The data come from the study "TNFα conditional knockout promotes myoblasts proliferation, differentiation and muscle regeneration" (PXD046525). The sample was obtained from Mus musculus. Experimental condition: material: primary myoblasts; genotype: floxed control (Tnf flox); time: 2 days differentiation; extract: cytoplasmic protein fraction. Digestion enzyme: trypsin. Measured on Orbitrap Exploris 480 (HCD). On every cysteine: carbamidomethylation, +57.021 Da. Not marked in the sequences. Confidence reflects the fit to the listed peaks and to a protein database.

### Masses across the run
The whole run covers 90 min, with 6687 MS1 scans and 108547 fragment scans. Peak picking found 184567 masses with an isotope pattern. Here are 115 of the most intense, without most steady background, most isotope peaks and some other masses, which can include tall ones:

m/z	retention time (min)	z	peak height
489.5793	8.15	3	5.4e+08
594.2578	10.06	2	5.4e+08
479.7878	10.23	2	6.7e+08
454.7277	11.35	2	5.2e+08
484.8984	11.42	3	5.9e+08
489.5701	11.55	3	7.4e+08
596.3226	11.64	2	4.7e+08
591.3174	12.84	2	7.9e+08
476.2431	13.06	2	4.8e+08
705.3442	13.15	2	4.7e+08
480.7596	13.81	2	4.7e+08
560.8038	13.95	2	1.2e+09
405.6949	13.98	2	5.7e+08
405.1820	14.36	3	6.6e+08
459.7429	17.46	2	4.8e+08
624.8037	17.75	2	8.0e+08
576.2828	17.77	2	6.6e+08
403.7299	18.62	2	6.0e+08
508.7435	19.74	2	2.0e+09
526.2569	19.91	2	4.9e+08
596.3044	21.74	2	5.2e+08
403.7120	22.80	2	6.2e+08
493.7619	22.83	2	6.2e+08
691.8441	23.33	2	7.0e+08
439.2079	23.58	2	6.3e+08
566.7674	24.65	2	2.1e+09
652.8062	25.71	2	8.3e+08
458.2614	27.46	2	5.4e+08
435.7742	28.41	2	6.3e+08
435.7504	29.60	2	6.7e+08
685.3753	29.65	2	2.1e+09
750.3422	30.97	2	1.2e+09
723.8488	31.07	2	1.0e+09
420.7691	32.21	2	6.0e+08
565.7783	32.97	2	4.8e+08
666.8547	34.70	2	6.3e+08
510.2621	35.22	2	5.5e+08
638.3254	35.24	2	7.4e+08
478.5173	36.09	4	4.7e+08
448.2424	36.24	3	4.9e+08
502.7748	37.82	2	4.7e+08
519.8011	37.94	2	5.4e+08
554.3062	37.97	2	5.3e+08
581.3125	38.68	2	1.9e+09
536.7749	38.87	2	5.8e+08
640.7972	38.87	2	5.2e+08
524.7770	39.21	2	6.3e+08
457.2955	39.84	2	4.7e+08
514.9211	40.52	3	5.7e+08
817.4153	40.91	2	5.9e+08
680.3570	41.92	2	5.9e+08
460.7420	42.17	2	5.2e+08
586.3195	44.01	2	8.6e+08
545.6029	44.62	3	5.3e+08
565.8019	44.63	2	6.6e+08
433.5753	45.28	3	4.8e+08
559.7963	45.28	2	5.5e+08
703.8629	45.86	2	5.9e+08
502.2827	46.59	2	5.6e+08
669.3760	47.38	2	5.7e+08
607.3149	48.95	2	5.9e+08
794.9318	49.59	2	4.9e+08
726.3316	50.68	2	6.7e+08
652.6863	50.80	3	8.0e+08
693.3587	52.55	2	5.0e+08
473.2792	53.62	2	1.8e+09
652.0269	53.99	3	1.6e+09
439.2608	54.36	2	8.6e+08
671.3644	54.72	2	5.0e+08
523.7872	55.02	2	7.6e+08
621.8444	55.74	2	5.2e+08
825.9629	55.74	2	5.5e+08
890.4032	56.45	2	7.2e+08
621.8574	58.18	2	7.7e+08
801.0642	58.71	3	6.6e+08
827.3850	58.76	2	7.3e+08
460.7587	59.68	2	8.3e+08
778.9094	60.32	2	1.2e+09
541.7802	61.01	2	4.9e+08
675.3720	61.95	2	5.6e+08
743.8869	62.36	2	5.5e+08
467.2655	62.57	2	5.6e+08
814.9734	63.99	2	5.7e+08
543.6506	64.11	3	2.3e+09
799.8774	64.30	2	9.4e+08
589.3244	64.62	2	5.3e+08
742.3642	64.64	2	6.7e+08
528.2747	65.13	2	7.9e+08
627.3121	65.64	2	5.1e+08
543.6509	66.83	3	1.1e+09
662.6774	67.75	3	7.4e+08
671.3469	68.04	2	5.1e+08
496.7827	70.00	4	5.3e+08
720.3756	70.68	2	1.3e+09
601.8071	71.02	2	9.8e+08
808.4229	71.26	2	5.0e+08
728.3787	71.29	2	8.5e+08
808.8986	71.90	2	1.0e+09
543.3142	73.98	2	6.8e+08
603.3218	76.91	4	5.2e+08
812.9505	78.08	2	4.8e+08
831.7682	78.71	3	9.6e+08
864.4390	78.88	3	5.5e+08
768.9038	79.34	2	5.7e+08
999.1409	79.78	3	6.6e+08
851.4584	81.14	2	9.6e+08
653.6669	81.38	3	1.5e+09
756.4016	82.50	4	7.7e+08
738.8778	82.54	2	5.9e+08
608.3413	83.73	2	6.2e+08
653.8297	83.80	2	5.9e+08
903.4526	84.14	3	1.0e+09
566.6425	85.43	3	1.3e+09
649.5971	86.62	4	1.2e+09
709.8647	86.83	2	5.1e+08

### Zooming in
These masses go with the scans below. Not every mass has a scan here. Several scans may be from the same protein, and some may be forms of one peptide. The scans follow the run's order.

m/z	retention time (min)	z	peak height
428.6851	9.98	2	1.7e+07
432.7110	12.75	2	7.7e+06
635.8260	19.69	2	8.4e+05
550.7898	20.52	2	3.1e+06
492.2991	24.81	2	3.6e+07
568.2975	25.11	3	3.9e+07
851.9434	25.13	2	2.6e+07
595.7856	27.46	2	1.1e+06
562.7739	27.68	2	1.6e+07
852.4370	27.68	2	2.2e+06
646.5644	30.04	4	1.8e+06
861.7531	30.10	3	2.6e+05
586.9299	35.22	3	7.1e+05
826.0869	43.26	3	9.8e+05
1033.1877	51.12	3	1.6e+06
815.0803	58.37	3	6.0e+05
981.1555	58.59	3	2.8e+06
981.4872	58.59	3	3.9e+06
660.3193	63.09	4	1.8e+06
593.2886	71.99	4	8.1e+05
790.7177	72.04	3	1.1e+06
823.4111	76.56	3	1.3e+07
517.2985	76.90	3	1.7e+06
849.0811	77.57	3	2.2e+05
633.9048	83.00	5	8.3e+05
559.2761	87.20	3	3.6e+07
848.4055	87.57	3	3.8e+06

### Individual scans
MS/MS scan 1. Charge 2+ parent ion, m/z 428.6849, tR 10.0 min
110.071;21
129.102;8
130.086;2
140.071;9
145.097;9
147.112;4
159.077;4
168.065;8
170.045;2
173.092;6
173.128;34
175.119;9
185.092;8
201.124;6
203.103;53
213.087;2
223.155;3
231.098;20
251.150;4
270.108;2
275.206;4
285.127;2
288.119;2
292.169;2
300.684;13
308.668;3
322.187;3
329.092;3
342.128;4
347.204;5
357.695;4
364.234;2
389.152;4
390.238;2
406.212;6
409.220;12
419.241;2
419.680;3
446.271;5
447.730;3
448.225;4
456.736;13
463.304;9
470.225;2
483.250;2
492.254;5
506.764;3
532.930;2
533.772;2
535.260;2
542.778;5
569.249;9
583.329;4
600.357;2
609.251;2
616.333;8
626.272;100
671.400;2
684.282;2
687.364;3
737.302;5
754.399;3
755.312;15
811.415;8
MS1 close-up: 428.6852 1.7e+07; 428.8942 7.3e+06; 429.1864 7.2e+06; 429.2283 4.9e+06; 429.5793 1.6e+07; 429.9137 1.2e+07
Interpretation: TEGCSFR 99%
Peak identities: y1 (175.119), a2 (203.103), b2-H2O (213.087), b2 (231.098), b3-H2O (270.108), y4 2+ (285.127), b3 (288.119), y2 (322.187), y3 (409.220), parent-H2O 2+ (419.680), y4 (569.249), y5-NH3 (609.251), y5 (626.272), y6-H2O (737.302), y6 (755.312)

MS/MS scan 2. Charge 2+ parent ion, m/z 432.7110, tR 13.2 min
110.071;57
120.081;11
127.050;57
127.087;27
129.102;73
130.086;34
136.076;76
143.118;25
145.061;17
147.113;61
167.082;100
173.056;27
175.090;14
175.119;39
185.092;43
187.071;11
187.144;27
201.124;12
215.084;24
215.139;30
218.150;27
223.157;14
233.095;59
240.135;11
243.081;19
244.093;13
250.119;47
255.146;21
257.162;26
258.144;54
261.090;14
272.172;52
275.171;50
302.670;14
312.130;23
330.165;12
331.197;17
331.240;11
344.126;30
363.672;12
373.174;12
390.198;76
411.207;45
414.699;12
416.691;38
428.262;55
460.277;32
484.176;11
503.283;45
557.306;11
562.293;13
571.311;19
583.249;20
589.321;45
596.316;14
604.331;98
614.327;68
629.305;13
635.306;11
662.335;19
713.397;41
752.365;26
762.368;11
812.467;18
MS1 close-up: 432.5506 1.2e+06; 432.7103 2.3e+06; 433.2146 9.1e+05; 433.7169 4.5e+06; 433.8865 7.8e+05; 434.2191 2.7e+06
Interpretation: EMTLDQK 98%
Peak identities: y1-H2O (129.102), y1-NH3 (130.086), y1 (147.113), a2 (233.095), b2-H2O (243.081), y2-H2O (257.162), y2-NH3 (258.144), b2 (261.090), y2 (275.171), y5 2+ (302.670), int(TLD) (330.165), b3-H2O (344.126), y3-NH3 (373.174), y3 (390.198), y4 (503.283), y5 (604.331)
Likely also present: GDSSHVVGEGVPR, 3+, precursor 432.55. Ions: b2 (173.056), y1 (175.119), y2 (272.172), y4 (428.262), b5 (484.176), y5 (557.306), b6 (583.249), y6 (614.327), y7 (713.397), y8 (812.467)

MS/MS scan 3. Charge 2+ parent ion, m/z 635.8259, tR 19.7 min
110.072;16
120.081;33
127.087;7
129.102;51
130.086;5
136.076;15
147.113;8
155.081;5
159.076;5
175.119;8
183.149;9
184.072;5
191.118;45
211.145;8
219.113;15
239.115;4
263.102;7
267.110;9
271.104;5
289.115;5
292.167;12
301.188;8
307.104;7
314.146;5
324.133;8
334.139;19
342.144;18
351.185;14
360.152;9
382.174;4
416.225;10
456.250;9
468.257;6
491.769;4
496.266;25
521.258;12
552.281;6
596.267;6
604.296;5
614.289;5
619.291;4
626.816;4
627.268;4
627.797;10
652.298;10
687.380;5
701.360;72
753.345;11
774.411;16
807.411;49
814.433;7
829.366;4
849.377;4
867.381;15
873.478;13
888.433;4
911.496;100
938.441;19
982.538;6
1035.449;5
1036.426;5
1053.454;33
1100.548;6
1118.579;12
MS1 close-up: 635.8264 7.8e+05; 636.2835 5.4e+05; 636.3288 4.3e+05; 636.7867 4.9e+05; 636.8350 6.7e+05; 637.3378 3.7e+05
Interpretation: GSGSAPLPSTPGSR 99%
Peak identities: y1 (175.119), b3-H2O (184.072), b4-H2O (271.104), b4 (289.115), b5-H2O (342.144), y7 2+ (351.185), b5 (360.152), y4 (416.225), y9 2+ (456.250), y10 2+ (491.769), b7-H2O (552.281), y6 (604.296), parent-H2O 2+ (626.816), y7 (701.360), y8 (814.433), y9 (911.496), y10 (982.538)

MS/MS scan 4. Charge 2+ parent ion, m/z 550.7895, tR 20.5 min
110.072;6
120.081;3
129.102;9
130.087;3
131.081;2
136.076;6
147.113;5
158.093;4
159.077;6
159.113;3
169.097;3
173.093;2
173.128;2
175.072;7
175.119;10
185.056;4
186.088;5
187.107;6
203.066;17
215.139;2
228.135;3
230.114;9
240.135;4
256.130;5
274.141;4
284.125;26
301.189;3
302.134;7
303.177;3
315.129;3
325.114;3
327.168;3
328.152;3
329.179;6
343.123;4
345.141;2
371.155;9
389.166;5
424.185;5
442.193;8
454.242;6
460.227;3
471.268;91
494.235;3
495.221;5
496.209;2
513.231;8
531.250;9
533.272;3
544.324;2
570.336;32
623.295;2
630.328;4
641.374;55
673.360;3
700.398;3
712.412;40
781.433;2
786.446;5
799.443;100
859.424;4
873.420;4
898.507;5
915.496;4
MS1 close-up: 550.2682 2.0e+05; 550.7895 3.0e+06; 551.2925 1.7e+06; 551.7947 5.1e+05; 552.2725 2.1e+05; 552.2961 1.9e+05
Interpretation: DSVSAAVPAAGR 99%
Peak identities: int(SA-CO) (131.081), y1-NH3 (158.093), int(SA) (159.077), int(SV-CO) (159.113), int(PA) (169.097), a2 (175.072), y1 (175.119), b2-H2O (185.056), int(SV) (187.107), b2 (203.066), int(SAA) (230.114), int(PAA) (240.135), a3 (274.141), b3-H2O (284.125), b3 (302.134), y3 (303.177), int(VSAA) (329.179), b4-H2O (371.155), b4 (389.166), b5-H2O (442.193), y5-NH3 (454.242), y5 (471.268), b6-H2O (513.231), y6 (570.336), y7 (641.374), y8 (712.412), y9-H2O (781.433), y9 (799.443), y10 (898.507)

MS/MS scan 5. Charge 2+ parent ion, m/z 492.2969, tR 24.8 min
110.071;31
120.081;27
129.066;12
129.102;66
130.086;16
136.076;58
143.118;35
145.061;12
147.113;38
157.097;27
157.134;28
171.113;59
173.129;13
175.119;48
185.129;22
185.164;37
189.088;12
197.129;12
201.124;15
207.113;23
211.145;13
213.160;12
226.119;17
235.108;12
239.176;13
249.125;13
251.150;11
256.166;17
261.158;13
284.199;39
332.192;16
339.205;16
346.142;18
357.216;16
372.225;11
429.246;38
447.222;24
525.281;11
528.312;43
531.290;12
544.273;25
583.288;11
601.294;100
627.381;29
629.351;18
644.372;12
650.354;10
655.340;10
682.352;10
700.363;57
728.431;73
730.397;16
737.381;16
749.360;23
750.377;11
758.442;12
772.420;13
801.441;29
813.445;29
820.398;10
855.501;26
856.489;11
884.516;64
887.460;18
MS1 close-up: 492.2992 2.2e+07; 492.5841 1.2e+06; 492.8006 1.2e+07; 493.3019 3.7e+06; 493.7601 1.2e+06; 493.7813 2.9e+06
Interpretation: VGVTVVGPQK 99%
Peak identities: a2 (129.102), y1-NH3 (130.086), y1 (147.113), b2 (157.097), b3 (256.166), b4-H2O (339.205), b4 (357.216), y3 (372.225), y4 (429.246), y5 (528.312), y6 (627.381), y7 (728.431), y9 (884.516)

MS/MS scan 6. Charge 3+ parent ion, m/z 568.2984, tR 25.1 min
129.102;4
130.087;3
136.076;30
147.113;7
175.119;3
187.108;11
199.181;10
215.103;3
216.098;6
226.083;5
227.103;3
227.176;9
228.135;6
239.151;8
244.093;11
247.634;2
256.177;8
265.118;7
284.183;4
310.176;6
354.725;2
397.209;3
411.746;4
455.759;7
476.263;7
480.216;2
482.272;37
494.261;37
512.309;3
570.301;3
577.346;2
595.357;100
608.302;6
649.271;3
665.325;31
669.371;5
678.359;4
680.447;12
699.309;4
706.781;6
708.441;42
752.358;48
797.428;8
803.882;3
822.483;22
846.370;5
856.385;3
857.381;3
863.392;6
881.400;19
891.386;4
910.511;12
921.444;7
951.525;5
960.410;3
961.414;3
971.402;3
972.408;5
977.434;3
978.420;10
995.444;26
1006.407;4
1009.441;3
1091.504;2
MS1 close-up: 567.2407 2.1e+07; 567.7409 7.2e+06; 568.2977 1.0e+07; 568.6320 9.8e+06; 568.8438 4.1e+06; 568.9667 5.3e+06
Interpretation: VRPEIINESGNPSYK 99%
Peak identities: y1-H2O (129.102), y1-NH3 (130.087), imm(Y) (136.076), y1 (147.113), int(II-CO) (199.181), int(NE-CO) (216.098), int(NE-H2O) (226.083), int(PE) (227.103), int(II) (227.176), int(IN) (228.135), b2-NH3 (239.151), int(NE) (244.093), y4 2+ (247.634), b2 (256.177), y2 (310.176), b6 2+ (354.725), y3 (397.209), b7 2+ (411.746), b8 2+ (476.263), b4 (482.272), y4 (494.261), b5-H2O (577.346), b5 (595.357), y5 (608.302), y6 (665.325), a6 (680.447), b6 (708.441), y7 (752.358), b7 (822.483), y8-H2O (863.392), y8 (881.400), b8 (951.525), y9-H2O (977.434), y9-NH3 (978.420), y9 (995.444), y10-NH3 (1091.504)

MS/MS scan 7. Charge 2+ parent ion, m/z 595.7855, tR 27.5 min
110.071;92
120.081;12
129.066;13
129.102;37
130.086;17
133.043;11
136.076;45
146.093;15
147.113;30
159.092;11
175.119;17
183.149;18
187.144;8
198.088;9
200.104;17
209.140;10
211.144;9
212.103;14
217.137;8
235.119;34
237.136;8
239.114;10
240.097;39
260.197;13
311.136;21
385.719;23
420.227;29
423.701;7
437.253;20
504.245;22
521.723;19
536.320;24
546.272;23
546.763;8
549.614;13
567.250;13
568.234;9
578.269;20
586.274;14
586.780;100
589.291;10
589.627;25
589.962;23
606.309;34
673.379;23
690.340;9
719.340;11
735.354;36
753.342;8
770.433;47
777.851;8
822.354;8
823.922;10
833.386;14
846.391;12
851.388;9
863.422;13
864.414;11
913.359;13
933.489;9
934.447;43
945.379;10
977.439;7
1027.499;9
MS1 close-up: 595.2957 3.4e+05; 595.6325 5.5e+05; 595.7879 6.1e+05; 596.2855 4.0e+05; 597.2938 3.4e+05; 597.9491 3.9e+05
Interpretation: QQAQEWCIK 99%
Peak identities: y1-H2O (129.102), y1-NH3 (130.086), imm(C(cam)) (133.043), y1 (147.113), imm(W) (159.092), b2-H2O (239.114), b2-NH3 (240.097), y2 (260.197), b3-NH3 (311.136), y3 (420.227), b5-H2O (567.250), b5-NH3 (568.234), parent-H2O 2+ (586.780), y4 (606.309), y5 (735.354), y6-NH3 (846.391), b7-H2O (913.359), y7 (934.447)

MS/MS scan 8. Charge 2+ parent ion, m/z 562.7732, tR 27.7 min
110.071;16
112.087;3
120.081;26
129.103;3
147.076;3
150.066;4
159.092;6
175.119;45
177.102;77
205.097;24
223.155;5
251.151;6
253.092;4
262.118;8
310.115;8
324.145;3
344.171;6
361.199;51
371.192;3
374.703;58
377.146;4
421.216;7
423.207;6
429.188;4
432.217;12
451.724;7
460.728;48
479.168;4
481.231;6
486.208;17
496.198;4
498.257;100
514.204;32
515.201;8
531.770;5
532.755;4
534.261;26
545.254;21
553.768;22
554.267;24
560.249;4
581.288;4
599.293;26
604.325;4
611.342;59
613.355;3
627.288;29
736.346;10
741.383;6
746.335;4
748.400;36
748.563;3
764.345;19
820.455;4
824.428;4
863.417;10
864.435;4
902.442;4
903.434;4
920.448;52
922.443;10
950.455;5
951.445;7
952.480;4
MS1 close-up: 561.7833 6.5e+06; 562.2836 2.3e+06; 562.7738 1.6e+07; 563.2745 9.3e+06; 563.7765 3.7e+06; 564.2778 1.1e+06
Interpretation: GFGDHIHWR 99%
Peak identities: imm(H) (110.071), imm(R-NH3) (112.087), imm(F) (120.081), imm(W) (159.092), y1 (175.119), a2 (177.102), b2 (205.097), int(HI-CO) (223.155), int(HI) (251.151), int(DH) (253.092), b3 (262.118), int(GDH) (310.115), int(HW) (324.145), y2-NH3 (344.171), y2 (361.199), y5 2+ (374.703), b4 (377.146), y6-H2O 2+ (423.207), y6 2+ (432.217), y7-H2O 2+ (451.724), y7 2+ (460.728), y3-NH3 (481.231), a5 (486.208), b5-H2O (496.198), y3 (498.257), b5 (514.204), y8 2+ (534.261), parent-H2O 2+ (553.768), parent-H2O 2+ isotope (554.267), a6 (599.293), y4 (611.342), b6 (627.288), b7-H2O (746.335), y5 (748.400), b7 (764.345), y7-H2O (902.442), y7 (920.448)

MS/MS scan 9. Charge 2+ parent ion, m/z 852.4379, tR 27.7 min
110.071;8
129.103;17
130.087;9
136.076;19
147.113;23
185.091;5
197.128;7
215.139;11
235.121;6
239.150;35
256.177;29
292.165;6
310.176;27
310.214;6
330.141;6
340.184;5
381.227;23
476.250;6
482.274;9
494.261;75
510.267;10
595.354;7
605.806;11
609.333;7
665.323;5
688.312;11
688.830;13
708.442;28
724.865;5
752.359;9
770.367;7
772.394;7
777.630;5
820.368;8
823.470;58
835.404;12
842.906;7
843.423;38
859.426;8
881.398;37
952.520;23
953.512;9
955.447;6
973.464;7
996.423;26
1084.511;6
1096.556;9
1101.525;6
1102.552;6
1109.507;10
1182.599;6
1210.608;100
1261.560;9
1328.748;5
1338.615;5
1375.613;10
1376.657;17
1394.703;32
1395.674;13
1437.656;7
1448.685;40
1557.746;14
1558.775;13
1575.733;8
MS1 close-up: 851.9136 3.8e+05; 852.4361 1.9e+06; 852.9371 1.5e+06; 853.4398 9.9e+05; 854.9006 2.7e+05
Compared with scan 6, the neutral mass is about 0.99 Da heavier. The peaks in common include that scan's b5, b6, y1, y2, y4, y6, y7 and y8. Moved by the same mass: scan 6's b7 to 823.470, b8 to 952.520, y9 to 996.423.
Interpretation: VRPEIIN(deam)ESGNPSYK 99%
Peak identities: y1-H2O (129.103), y1-NH3 (130.087), imm(Y) (136.076), y1 (147.113), int(PS) (185.091), b2-NH3 (239.150), b2 (256.177), y2-H2O (292.165), y2 (310.176), int(PEI) (340.184), y4-H2O (476.250), b4 (482.274), y4 (494.261), b5 (595.354), b11 2+ (605.806), y6 (665.323), b6 (708.442), y7 (752.359), b14-H2O 2+ (770.367), b7 (823.470), parent-H2O 2+ (843.423), y8 (881.398), b8 (952.520), y9 (996.423), b10 (1096.556), y10 (1109.507), b11 (1210.608), b13-H2O (1376.657), b13 (1394.703), y13 (1448.685), b14 (1557.746)

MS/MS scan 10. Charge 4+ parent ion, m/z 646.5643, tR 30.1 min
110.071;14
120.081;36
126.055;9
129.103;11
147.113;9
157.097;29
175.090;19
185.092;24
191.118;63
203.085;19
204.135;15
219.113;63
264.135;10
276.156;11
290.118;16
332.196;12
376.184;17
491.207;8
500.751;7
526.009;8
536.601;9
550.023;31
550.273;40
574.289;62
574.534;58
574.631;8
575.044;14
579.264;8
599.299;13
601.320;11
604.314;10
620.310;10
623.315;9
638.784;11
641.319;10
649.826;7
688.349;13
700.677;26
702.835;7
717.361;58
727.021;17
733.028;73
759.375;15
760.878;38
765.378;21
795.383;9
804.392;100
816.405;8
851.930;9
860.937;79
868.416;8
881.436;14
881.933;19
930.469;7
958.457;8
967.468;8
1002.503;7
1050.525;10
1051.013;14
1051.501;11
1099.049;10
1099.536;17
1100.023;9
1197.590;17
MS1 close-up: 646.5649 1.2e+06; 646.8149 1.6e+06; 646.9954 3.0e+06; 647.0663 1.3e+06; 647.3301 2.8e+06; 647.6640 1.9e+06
Interpretation: MASPPPSGPPSAAHTPFHQSPVEEK 99%
Peak identities: imm(H) (110.071), imm(F) (120.081), y1-H2O (129.103), y1 (147.113), a2 (175.090), b2 (203.085), y2 (276.156), b3 (290.118), y22 4+ (574.289), y10 2+ (599.299), y5 (601.320), y17 3+ (620.310), y11-NH3 2+ (641.319), y11 2+ (649.826), y6 (688.349), y20 3+ (700.677), b22 3+ (727.021), y21 3+ (733.028), y22 3+ (765.378), y7 (816.405), y16 2+ (881.436), y16 2+ isotope (881.933), y18 2+ (958.457), y20 2+ (1050.525), y21 2+ (1099.049), y10 (1197.590)

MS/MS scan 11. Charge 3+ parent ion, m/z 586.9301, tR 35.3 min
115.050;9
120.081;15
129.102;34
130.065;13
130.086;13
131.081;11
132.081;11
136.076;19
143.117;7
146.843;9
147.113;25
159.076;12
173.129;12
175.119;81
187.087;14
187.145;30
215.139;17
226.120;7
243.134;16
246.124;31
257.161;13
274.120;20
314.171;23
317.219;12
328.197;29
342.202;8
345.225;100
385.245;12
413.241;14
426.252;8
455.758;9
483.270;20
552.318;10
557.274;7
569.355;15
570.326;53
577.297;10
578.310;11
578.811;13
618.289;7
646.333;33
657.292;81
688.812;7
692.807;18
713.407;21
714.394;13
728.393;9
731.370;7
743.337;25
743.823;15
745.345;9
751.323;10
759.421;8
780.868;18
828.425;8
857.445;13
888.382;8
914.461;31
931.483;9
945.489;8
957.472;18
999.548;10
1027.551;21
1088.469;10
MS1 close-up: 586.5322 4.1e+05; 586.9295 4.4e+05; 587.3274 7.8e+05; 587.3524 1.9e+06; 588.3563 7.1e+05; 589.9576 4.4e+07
Interpretation: SWTAPQAEHAMDCVR 99%
Peak identities: y1 (175.119), a2 (246.124), y2-NH3 (257.161), b2 (274.120), y11 2+ (657.292), y12 2+ (692.807), y13 2+ (743.337), y6 (751.323), y7 (888.382), y9 (1088.469)

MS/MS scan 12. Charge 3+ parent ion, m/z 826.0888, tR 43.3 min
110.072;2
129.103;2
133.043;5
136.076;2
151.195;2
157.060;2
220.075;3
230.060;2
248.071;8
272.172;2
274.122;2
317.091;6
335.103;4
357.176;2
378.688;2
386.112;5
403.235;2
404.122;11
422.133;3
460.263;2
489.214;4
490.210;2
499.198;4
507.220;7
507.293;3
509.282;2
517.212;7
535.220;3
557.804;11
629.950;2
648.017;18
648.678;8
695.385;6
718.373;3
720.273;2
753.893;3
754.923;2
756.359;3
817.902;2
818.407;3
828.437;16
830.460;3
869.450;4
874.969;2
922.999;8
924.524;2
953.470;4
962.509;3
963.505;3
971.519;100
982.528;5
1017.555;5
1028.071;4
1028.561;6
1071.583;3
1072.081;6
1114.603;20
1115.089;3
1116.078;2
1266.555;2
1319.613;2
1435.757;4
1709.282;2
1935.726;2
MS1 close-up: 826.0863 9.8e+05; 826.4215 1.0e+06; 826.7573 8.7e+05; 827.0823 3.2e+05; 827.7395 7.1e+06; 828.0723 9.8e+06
Interpretation: CSSSLPPIQAPSHPPPQPPTQPR 99%
Peak identities: imm(H) (110.072), a1 (133.043), a2 (220.075), b2-H2O (230.060), b2 (248.071), y2 (272.172), b3-H2O (317.091), b3 (335.103), b4-H2O (404.122), b4 (422.133), int(PPIQA) (507.293), y9 2+ (509.282), b5-H2O (517.212), b5 (535.220), y10 2+ (557.804), y6 (695.385), y13 2+ (718.373), y14 2+ (753.893), b16-H2O 2+ (818.407), y17 2+ (922.999), y18-H2O 2+ (962.509), y18 2+ (971.519), y9 (1017.555), y19 2+ (1028.071), y20 2+ (1071.583), y20 2+ isotope (1072.081), y10 (1114.603), y21 2+ (1115.089), y13 (1435.757)

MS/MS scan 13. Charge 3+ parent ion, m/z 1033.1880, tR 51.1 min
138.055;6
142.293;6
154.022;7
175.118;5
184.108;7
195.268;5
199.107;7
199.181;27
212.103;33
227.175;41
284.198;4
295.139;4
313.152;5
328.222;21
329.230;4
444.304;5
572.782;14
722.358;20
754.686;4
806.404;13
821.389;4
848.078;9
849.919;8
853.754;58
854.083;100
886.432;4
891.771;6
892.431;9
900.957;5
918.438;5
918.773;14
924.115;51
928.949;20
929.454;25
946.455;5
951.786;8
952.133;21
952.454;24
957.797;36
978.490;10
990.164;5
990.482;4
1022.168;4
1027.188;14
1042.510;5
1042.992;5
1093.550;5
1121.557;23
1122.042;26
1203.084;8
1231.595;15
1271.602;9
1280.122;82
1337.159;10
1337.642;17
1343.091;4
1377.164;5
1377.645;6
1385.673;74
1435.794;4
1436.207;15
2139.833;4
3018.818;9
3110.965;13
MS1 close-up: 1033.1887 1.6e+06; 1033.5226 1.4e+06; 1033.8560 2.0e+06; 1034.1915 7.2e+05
Interpretation: LLTPNPGYGTQVGTSPAPTTPTEEEDLRR 99%
Peak identities: y1 (175.118), int(PN-CO) (184.108), int(TP) (199.107), a2 (199.181), int(PN) (212.103), b2 (227.175), int(TPN-H2O) (295.139), int(TPN) (313.152), b3 (328.222), y3 (444.304), y9 2+ (572.782), y12 2+ (722.358), y14 2+ (806.404), y15 2+ (849.919), y26 3+ (924.115), y17 2+ (928.949), y17 2+ isotope (929.454), y7 (946.455), y27 3+ (957.797), y18 2+ (978.490), parent-H2O 3+ (1027.188), y19 2+ (1042.510), y21 2+ (1121.557), y22 2+ (1203.084), y23 2+ (1231.595), y24-NH3 2+ (1271.602), y24 2+ (1280.122), y25 2+ (1337.159), y26-NH3 2+ (1377.164), y26 2+ (1385.673), y27 2+ (1436.207)

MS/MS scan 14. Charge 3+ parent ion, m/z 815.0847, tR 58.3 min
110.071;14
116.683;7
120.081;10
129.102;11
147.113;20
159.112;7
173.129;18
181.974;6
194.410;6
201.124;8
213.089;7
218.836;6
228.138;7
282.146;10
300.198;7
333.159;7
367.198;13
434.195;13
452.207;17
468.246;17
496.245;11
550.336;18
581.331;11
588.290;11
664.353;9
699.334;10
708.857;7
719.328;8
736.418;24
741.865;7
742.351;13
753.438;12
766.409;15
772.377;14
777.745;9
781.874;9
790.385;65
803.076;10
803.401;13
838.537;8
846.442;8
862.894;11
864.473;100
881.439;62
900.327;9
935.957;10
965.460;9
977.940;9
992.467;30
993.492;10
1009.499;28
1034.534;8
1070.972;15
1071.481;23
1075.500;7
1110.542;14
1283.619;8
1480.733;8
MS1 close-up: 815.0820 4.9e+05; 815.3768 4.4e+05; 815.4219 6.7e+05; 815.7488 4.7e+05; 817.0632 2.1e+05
Interpretation: SIVIHWQPPSSTTQN(deam)GQITGYK 99%
Peak identities: imm(H) (110.071), y1-H2O (129.102), y1 (147.113), a2 (173.129), b2 (201.124), int(PPS) (282.146), y3 (367.198), int(HWQ) (452.207), y4 (468.246), y9-H2O 2+ (496.245), b5 (550.336), y5 (581.331), b6 (736.418), y14 2+ (741.865), y7 (766.409), y15-NH3 2+ (781.874), y15 2+ (790.385), b7 (864.473), y8 (881.439), y9-NH3 (992.467), y9 (1009.499), y10 (1110.542)

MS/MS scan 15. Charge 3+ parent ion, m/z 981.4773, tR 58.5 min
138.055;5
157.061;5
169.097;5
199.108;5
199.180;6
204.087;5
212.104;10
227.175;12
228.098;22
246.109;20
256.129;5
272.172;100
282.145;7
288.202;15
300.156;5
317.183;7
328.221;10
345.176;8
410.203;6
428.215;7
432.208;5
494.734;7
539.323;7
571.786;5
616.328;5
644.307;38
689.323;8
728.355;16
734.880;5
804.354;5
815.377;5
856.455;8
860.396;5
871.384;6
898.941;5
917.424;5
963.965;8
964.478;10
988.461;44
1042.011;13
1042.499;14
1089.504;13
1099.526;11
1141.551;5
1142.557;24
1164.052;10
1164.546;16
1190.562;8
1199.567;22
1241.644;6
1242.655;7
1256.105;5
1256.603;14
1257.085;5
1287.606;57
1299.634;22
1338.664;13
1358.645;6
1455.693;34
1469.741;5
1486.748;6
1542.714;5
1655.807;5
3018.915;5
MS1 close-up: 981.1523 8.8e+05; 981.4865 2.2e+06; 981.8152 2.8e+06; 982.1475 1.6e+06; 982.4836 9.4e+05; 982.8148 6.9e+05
Interpretation: LLTPNPGYGTQVGTSPAPTTPTEEEDLR selected as M+1 70%; LLTPNPGYGTQ(deam)VGTSPAPTTPTEEEDLR 15%
A deamidated peptide is hard to tell from a heavier isotope of the unmodified one.
Peak identities (first sequence): a2 (199.180), b2 (227.175), int(GTS-H2O) (228.098), int(GTS) (246.109), int(SPA) (256.129), int(PTT-H2O) (282.145), y2 (288.202), int(PTT) (300.156), b3 (328.221), int(VGTS) (345.176), int(TPNP) (410.203), y8 2+ (494.734), b5 (539.323), y11 2+ (644.307), y13 2+ (728.355), b8 (856.455), y18 2+ (964.478), y8 (988.461), y9 (1089.504), y10 (1190.562), b12 (1241.644), b12 isotope (1242.655), y11 (1287.606), y12 (1358.645), y13 (1455.693), b15-NH3 (1469.741), b15 (1486.748), y14 (1542.714)

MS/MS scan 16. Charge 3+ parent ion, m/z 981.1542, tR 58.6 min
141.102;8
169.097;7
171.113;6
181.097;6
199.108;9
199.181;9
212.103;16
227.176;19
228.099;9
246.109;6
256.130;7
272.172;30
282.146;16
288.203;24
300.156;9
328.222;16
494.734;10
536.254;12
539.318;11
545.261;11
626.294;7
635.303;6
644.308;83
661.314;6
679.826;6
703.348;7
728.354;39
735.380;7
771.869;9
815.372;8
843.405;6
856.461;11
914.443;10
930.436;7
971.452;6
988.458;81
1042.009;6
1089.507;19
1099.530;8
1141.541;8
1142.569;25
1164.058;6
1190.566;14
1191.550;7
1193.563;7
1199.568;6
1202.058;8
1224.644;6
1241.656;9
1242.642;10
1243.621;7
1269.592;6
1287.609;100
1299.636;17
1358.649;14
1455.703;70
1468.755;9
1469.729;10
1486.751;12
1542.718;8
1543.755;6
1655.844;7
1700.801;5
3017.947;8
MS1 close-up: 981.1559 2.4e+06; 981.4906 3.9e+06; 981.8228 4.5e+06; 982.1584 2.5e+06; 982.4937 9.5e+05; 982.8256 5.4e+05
Compared with scan 13, the neutral mass is about 156.10 Da lighter. Shared peaks include that scan's b2 and b3. Shifted by that mass, divided by the ion's charge: that scan's y3 to 288.203 (y2 here), y9 2+ to 494.734 (y8 2+ here), y12 2+ to 644.308 (y11 2+ here), y14 2+ to 728.354 (y13 2+ here), y15 2+ to 771.869 (y14 2+ here).
Interpretation: LLTPNPGYGTQVGTSPAPTTPTEEEDLR 99%
Peak identities: int(PA-CO) (141.102), int(PA) (169.097), int(TP-CO) (171.113), int(TP-H2O) (181.097), int(TP) (199.108), a2 (199.181), int(PN) (212.103), b2 (227.176), int(GTS-H2O) (228.099), int(GTS) (246.109), int(SPA) (256.130), int(PTT-H2O) (282.146), y2 (288.203), int(PTT) (300.156), b3 (328.222), y8 2+ (494.734), y9-H2O 2+ (536.254), b5 (539.318), y9 2+ (545.261), y11-H2O 2+ (635.303), y11 2+ (644.308), y5 (661.314), y12 2+ (679.826), y13 2+ (728.354), y14 2+ (771.869), b8 (856.461), y8 (988.458), y9 (1089.507), y10 (1190.566), y23-NH3 2+ (1193.563), y23 2+ (1202.058), b12-NH3 (1224.644), b12 (1241.656), y11-H2O (1269.592), y11 (1287.609), y12 (1358.649), y13 (1455.703), b15-H2O (1468.755), b15-NH3 (1469.729), b15 (1486.751), y14 (1542.718), y16 (1700.801)

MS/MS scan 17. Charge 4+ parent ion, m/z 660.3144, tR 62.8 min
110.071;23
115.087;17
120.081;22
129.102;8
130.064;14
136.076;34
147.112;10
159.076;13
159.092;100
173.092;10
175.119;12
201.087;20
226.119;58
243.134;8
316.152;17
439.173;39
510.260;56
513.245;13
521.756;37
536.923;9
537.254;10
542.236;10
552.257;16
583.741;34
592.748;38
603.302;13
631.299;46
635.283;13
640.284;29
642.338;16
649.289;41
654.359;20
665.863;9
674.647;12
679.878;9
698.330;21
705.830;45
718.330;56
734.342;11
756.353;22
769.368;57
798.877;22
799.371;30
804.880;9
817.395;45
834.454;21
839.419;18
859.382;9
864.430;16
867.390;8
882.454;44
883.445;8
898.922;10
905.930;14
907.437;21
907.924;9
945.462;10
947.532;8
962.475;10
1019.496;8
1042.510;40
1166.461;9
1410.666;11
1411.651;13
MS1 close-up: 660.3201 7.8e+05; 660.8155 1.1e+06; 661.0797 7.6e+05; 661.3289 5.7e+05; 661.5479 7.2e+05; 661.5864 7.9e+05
Interpretation: GGGHSHWSYGGTLLWPQVSPACAGR 90%
Peak identities: imm(H) (110.071), imm(Y) (136.076), int(GT) (159.076), imm(W) (159.092), y1 (175.119), int(PQ) (226.119), y6 2+ (316.152), y10-NH3 2+ (513.245), y10 2+ (521.756), b12-H2O 2+ (583.741), b12 2+ (592.748), y6 (631.299), b13-H2O 2+ (640.284), b13 2+ (649.289), b14 2+ (705.830), y7 (718.330), b15 2+ (798.877), b15 2+ isotope (799.371), y8 (817.395), y9 (945.462), y10 (1042.510), b14 (1410.666)

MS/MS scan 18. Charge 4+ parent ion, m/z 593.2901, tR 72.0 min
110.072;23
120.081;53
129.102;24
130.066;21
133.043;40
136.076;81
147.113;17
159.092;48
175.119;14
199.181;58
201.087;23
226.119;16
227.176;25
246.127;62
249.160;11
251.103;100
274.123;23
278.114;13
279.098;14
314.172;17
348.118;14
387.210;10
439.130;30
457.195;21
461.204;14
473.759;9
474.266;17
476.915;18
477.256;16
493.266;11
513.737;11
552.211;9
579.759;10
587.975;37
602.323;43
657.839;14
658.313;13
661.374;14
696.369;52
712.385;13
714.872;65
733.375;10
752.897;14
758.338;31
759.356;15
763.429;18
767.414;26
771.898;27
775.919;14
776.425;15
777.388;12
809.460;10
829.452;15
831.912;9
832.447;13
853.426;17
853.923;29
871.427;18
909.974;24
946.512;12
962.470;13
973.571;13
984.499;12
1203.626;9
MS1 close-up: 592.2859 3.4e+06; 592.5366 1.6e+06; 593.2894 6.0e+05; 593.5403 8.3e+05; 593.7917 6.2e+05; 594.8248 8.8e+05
Interpretation: DYCILYNPQWAHLPHDLSK 99%
Peak identities: imm(H) (110.072), y1-H2O (129.102), imm(C(cam)) (133.043), imm(Y) (136.076), y1 (147.113), imm(W) (159.092), int(IL-CO) (199.181), int(PQ) (226.119), int(IL) (227.176), int(CI-CO) (246.127), a2 (251.103), int(CI) (274.123), int(YN) (278.114), b2 (279.098), int(CIL) (387.210), b3 (439.130), y8 2+ (473.759), y12 3+ (476.915), b4 (552.211), y10 2+ (602.323), y11-NH3 2+ (657.839), y6 (696.369), y12 2+ (714.872), int(PQWAHL) (733.375), y13 2+ (771.898), y7 (809.460), y14 2+ (853.426), y14 2+ isotope (853.923), y15 2+ (909.974), y8 (946.512), y10 (1203.626)

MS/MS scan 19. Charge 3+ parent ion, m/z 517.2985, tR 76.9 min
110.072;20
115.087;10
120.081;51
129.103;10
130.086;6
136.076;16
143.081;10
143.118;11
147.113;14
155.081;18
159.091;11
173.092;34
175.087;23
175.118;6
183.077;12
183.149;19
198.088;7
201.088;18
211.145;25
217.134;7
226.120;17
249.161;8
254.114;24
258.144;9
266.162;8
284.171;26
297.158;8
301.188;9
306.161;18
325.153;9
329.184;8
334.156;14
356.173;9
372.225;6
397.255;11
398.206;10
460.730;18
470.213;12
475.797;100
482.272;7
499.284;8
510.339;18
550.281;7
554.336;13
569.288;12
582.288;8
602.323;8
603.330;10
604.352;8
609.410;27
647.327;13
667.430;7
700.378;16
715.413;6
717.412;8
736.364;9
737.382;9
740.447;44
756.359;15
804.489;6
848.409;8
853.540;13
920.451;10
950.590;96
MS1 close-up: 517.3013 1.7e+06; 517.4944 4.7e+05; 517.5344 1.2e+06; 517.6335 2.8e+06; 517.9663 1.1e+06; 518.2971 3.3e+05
Interpretation: EAAASGLPLMVIIHK 99%
Peak identities: imm(H) (110.072), int(AA-CO) (115.087), y1-H2O (129.103), y1-NH3 (130.086), int(AA) (143.081), y1 (147.113), a2 (173.092), b2-H2O (183.077), int(LP-CO) (183.149), b2 (201.088), int(LP) (211.145), b3-H2O (254.114), int(SGL) (258.144), y2-H2O (266.162), y2 (284.171), b4-H2O (325.153), int(ASGL) (329.184), y3 (397.255), y8 2+ (475.797), y4 (510.339), int(PLMVI) (554.336), b7-H2O (582.288), y5 (609.410), y6 (740.447), y7 (853.540), y8 (950.590)

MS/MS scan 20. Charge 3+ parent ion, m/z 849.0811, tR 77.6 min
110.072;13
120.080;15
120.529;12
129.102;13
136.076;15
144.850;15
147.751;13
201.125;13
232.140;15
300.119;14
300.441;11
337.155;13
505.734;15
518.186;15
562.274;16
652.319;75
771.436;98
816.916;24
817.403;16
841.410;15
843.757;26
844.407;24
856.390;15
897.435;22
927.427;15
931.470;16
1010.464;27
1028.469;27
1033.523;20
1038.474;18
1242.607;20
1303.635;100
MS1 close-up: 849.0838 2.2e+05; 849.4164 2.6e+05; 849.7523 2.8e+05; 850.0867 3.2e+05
Interpretation: DPSMSPLGAATLTPSSTCPSLIEGR 90%
Peak identities: int(SL) (201.125), y2 (232.140), b3 (300.119), b5 (518.186), y12 2+ (652.319), y7 (771.436), b9 (856.390), b10 (927.427), y8 (931.470), b11-H2O (1010.464), b11 (1028.469), b13 (1242.607), y12 (1303.635)

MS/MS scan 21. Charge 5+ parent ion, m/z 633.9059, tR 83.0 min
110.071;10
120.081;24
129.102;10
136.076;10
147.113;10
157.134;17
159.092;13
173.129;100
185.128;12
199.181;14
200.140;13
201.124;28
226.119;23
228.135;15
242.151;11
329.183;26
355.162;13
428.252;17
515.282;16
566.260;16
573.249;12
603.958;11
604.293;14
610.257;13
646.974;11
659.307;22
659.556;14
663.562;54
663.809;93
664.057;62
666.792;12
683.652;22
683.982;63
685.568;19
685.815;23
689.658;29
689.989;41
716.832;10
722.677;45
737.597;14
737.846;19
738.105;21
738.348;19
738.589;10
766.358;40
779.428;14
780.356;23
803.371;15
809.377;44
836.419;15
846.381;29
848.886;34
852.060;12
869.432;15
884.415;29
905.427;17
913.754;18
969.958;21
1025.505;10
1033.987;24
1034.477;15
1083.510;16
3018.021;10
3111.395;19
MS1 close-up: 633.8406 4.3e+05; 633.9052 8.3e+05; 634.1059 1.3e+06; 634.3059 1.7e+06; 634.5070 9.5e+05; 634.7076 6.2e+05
Interpretation: SLQVSPQEMVQEIHQVLMDREDTCHR 99%
Peak identities: imm(H) (110.071), a2 (173.129), int(QV-CO) (200.140), b2 (201.124), int(PQ) (226.119), int(QV) (228.135), int(LQ) (242.151), b3 (329.183), int(PQE) (355.162), b4 (428.252), b5 (515.282), y13 3+ (566.260), y4 (573.249), y14 3+ (603.958), y14 3+ isotope (604.293), y9 2+ (610.257), y15 3+ (646.974), y10 2+ (666.792), y16 3+ (689.658), y16 3+ isotope (689.989), y17 3+ (722.677), y18 3+ (766.358), y12 2+ (780.356), y19 3+ (809.377), y13 2+ (848.886), y20 3+ (852.060), b8 (869.432), y21 3+ (884.415), y14 2+ (905.427), y15 2+ (969.958), y16 2+ (1033.987), y17 2+ (1083.510)

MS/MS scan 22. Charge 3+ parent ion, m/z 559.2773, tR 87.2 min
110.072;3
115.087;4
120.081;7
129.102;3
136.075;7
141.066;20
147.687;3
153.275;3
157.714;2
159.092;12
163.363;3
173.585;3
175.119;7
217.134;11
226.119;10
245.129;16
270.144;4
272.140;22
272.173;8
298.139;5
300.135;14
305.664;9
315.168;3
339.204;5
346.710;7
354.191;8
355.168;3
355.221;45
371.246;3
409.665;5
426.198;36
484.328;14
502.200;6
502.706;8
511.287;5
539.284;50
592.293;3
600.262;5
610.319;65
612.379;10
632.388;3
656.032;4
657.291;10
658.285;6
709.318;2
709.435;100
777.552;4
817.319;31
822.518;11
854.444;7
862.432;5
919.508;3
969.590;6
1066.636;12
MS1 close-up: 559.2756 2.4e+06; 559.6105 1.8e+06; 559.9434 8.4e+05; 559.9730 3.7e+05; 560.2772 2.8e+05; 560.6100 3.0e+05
Interpretation: unidentified

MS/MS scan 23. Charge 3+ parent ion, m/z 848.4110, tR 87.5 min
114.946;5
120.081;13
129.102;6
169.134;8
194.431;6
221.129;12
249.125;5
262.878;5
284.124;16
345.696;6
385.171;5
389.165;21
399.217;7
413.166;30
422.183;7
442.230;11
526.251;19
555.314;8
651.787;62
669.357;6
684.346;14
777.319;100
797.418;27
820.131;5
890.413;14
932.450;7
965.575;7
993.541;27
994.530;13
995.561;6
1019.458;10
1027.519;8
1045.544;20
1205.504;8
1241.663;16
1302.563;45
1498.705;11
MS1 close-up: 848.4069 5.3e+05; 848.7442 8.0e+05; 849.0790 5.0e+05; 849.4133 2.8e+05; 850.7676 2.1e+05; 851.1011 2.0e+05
Interpretation: TFPPDLNFLPVPGEELPEECSR 90%
Peak identities: imm(F) (120.081), a2 (221.129), b2 (249.125), int(PGE) (284.124), y6 2+ (389.165), int(PGEE) (413.166), y3 (422.183), int(PGEEL) (526.251), y11 2+ (651.787), y6 (777.319), y7 (890.413), b8 (932.450), y8 (1019.458), b9-H2O (1027.519), b9 (1045.544), y10 (1205.504), b11 (1241.663), y11 (1302.563), y13 (1498.705)

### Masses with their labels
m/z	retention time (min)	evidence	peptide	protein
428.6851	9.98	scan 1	TEGCSFR	Rps27 (or a close relative)
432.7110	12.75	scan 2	EMTLDQK	Map1a
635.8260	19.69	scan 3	GSGSAPLPSTPGSR	Ppp1r3d
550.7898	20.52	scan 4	DSVSAAVPAAGR	Arhgap17
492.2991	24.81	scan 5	VGVTVVGPQK	Epha3
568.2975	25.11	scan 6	VRPEIINESGNPSYK	Txndc12
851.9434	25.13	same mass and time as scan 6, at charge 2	VRPEIINESGNPSYK	Txndc12
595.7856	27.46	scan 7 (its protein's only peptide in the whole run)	QQAQEWCIK	Aagab (rests on one peptide)
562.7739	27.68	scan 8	GFGDHIHWR	Txndc12
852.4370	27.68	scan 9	VRPEIIN(deam)ESGNPSYK	Txndc12
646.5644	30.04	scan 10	MASPPPSGPPSAAHTPFHQSPVEEK	Map1a
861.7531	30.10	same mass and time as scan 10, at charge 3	MASPPPSGPPSAAHTPFHQSPVEEK	Map1a
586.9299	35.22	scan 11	SWTAPQAEHAMDCVR	Cluh
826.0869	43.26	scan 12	CSSSLPPIQAPSHPPPQPPTQPR	Arhgap17
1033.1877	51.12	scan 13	LLTPNPGYGTQVGTSPAPTTPTEEEDLRR	Mcoln1
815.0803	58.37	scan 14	SIVIHWQPPSSTTQN(deam)GQITGYK	Neo1
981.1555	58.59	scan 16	LLTPNPGYGTQVGTSPAPTTPTEEEDLR	Mcoln1
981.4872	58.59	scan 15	LLTPNPGYGTQVGTSPAPTTPTEEEDLR selected as M+1 (uncertain)	Mcoln1
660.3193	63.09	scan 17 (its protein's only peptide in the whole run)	GGGHSHWSYGGTLLWPQVSPACAGR	Ca9 (rests on one peptide)
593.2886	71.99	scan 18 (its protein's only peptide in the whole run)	DYCILYNPQWAHLPHDLSK	Sppl2b (rests on one peptide)
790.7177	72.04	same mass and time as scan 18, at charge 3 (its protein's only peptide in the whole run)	DYCILYNPQWAHLPHDLSK	Sppl2b (rests on one peptide)
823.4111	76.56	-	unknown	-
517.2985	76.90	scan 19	EAAASGLPLMVIIHK	Txndc12
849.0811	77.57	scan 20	DPSMSPLGAATLTPSSTCPSLIEGR	Kif1a
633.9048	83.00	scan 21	SLQVSPQEMVQEIHQVLMDREDTCHR	Cluh
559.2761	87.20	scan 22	unknown	-
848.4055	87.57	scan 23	TFPPDLNFLPVPGEELPEECSR	Cluh

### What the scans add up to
- Scans 2 and 10: 2 peptides of Microtubule-associated protein 1A (Map1a, Q9QYR6). These scans cover residues 989-1013 and 1573-1579 of its 2776 residues.
- Scans 4 and 12: 2 peptides of Rho GTPase-activating protein 17 (Arhgap17, Q3UIA2). These scans cover residues 581-592 and 697-719 of its 846 residues.
- Scans 6, 8, 9 and 19: 3 peptides of Thioredoxin domain-containing protein 12 (Txndc12, Q9CQU0). These scans cover residues 31-39, 47-61 and 122-136 of its 170 residues.
- Scans 11, 21 and 23: 3 peptides of Clustered mitochondria protein homolog (Cluh, Q5SW19). These scans cover residues 61-86, 321-335 and 569-590 of its 1315 residues.
- Scans 13, 15 and 16: 2 peptides of Mucolipin-1 (Mcoln1, Q99J21). These scans cover residues 15-43 of its 580 residues.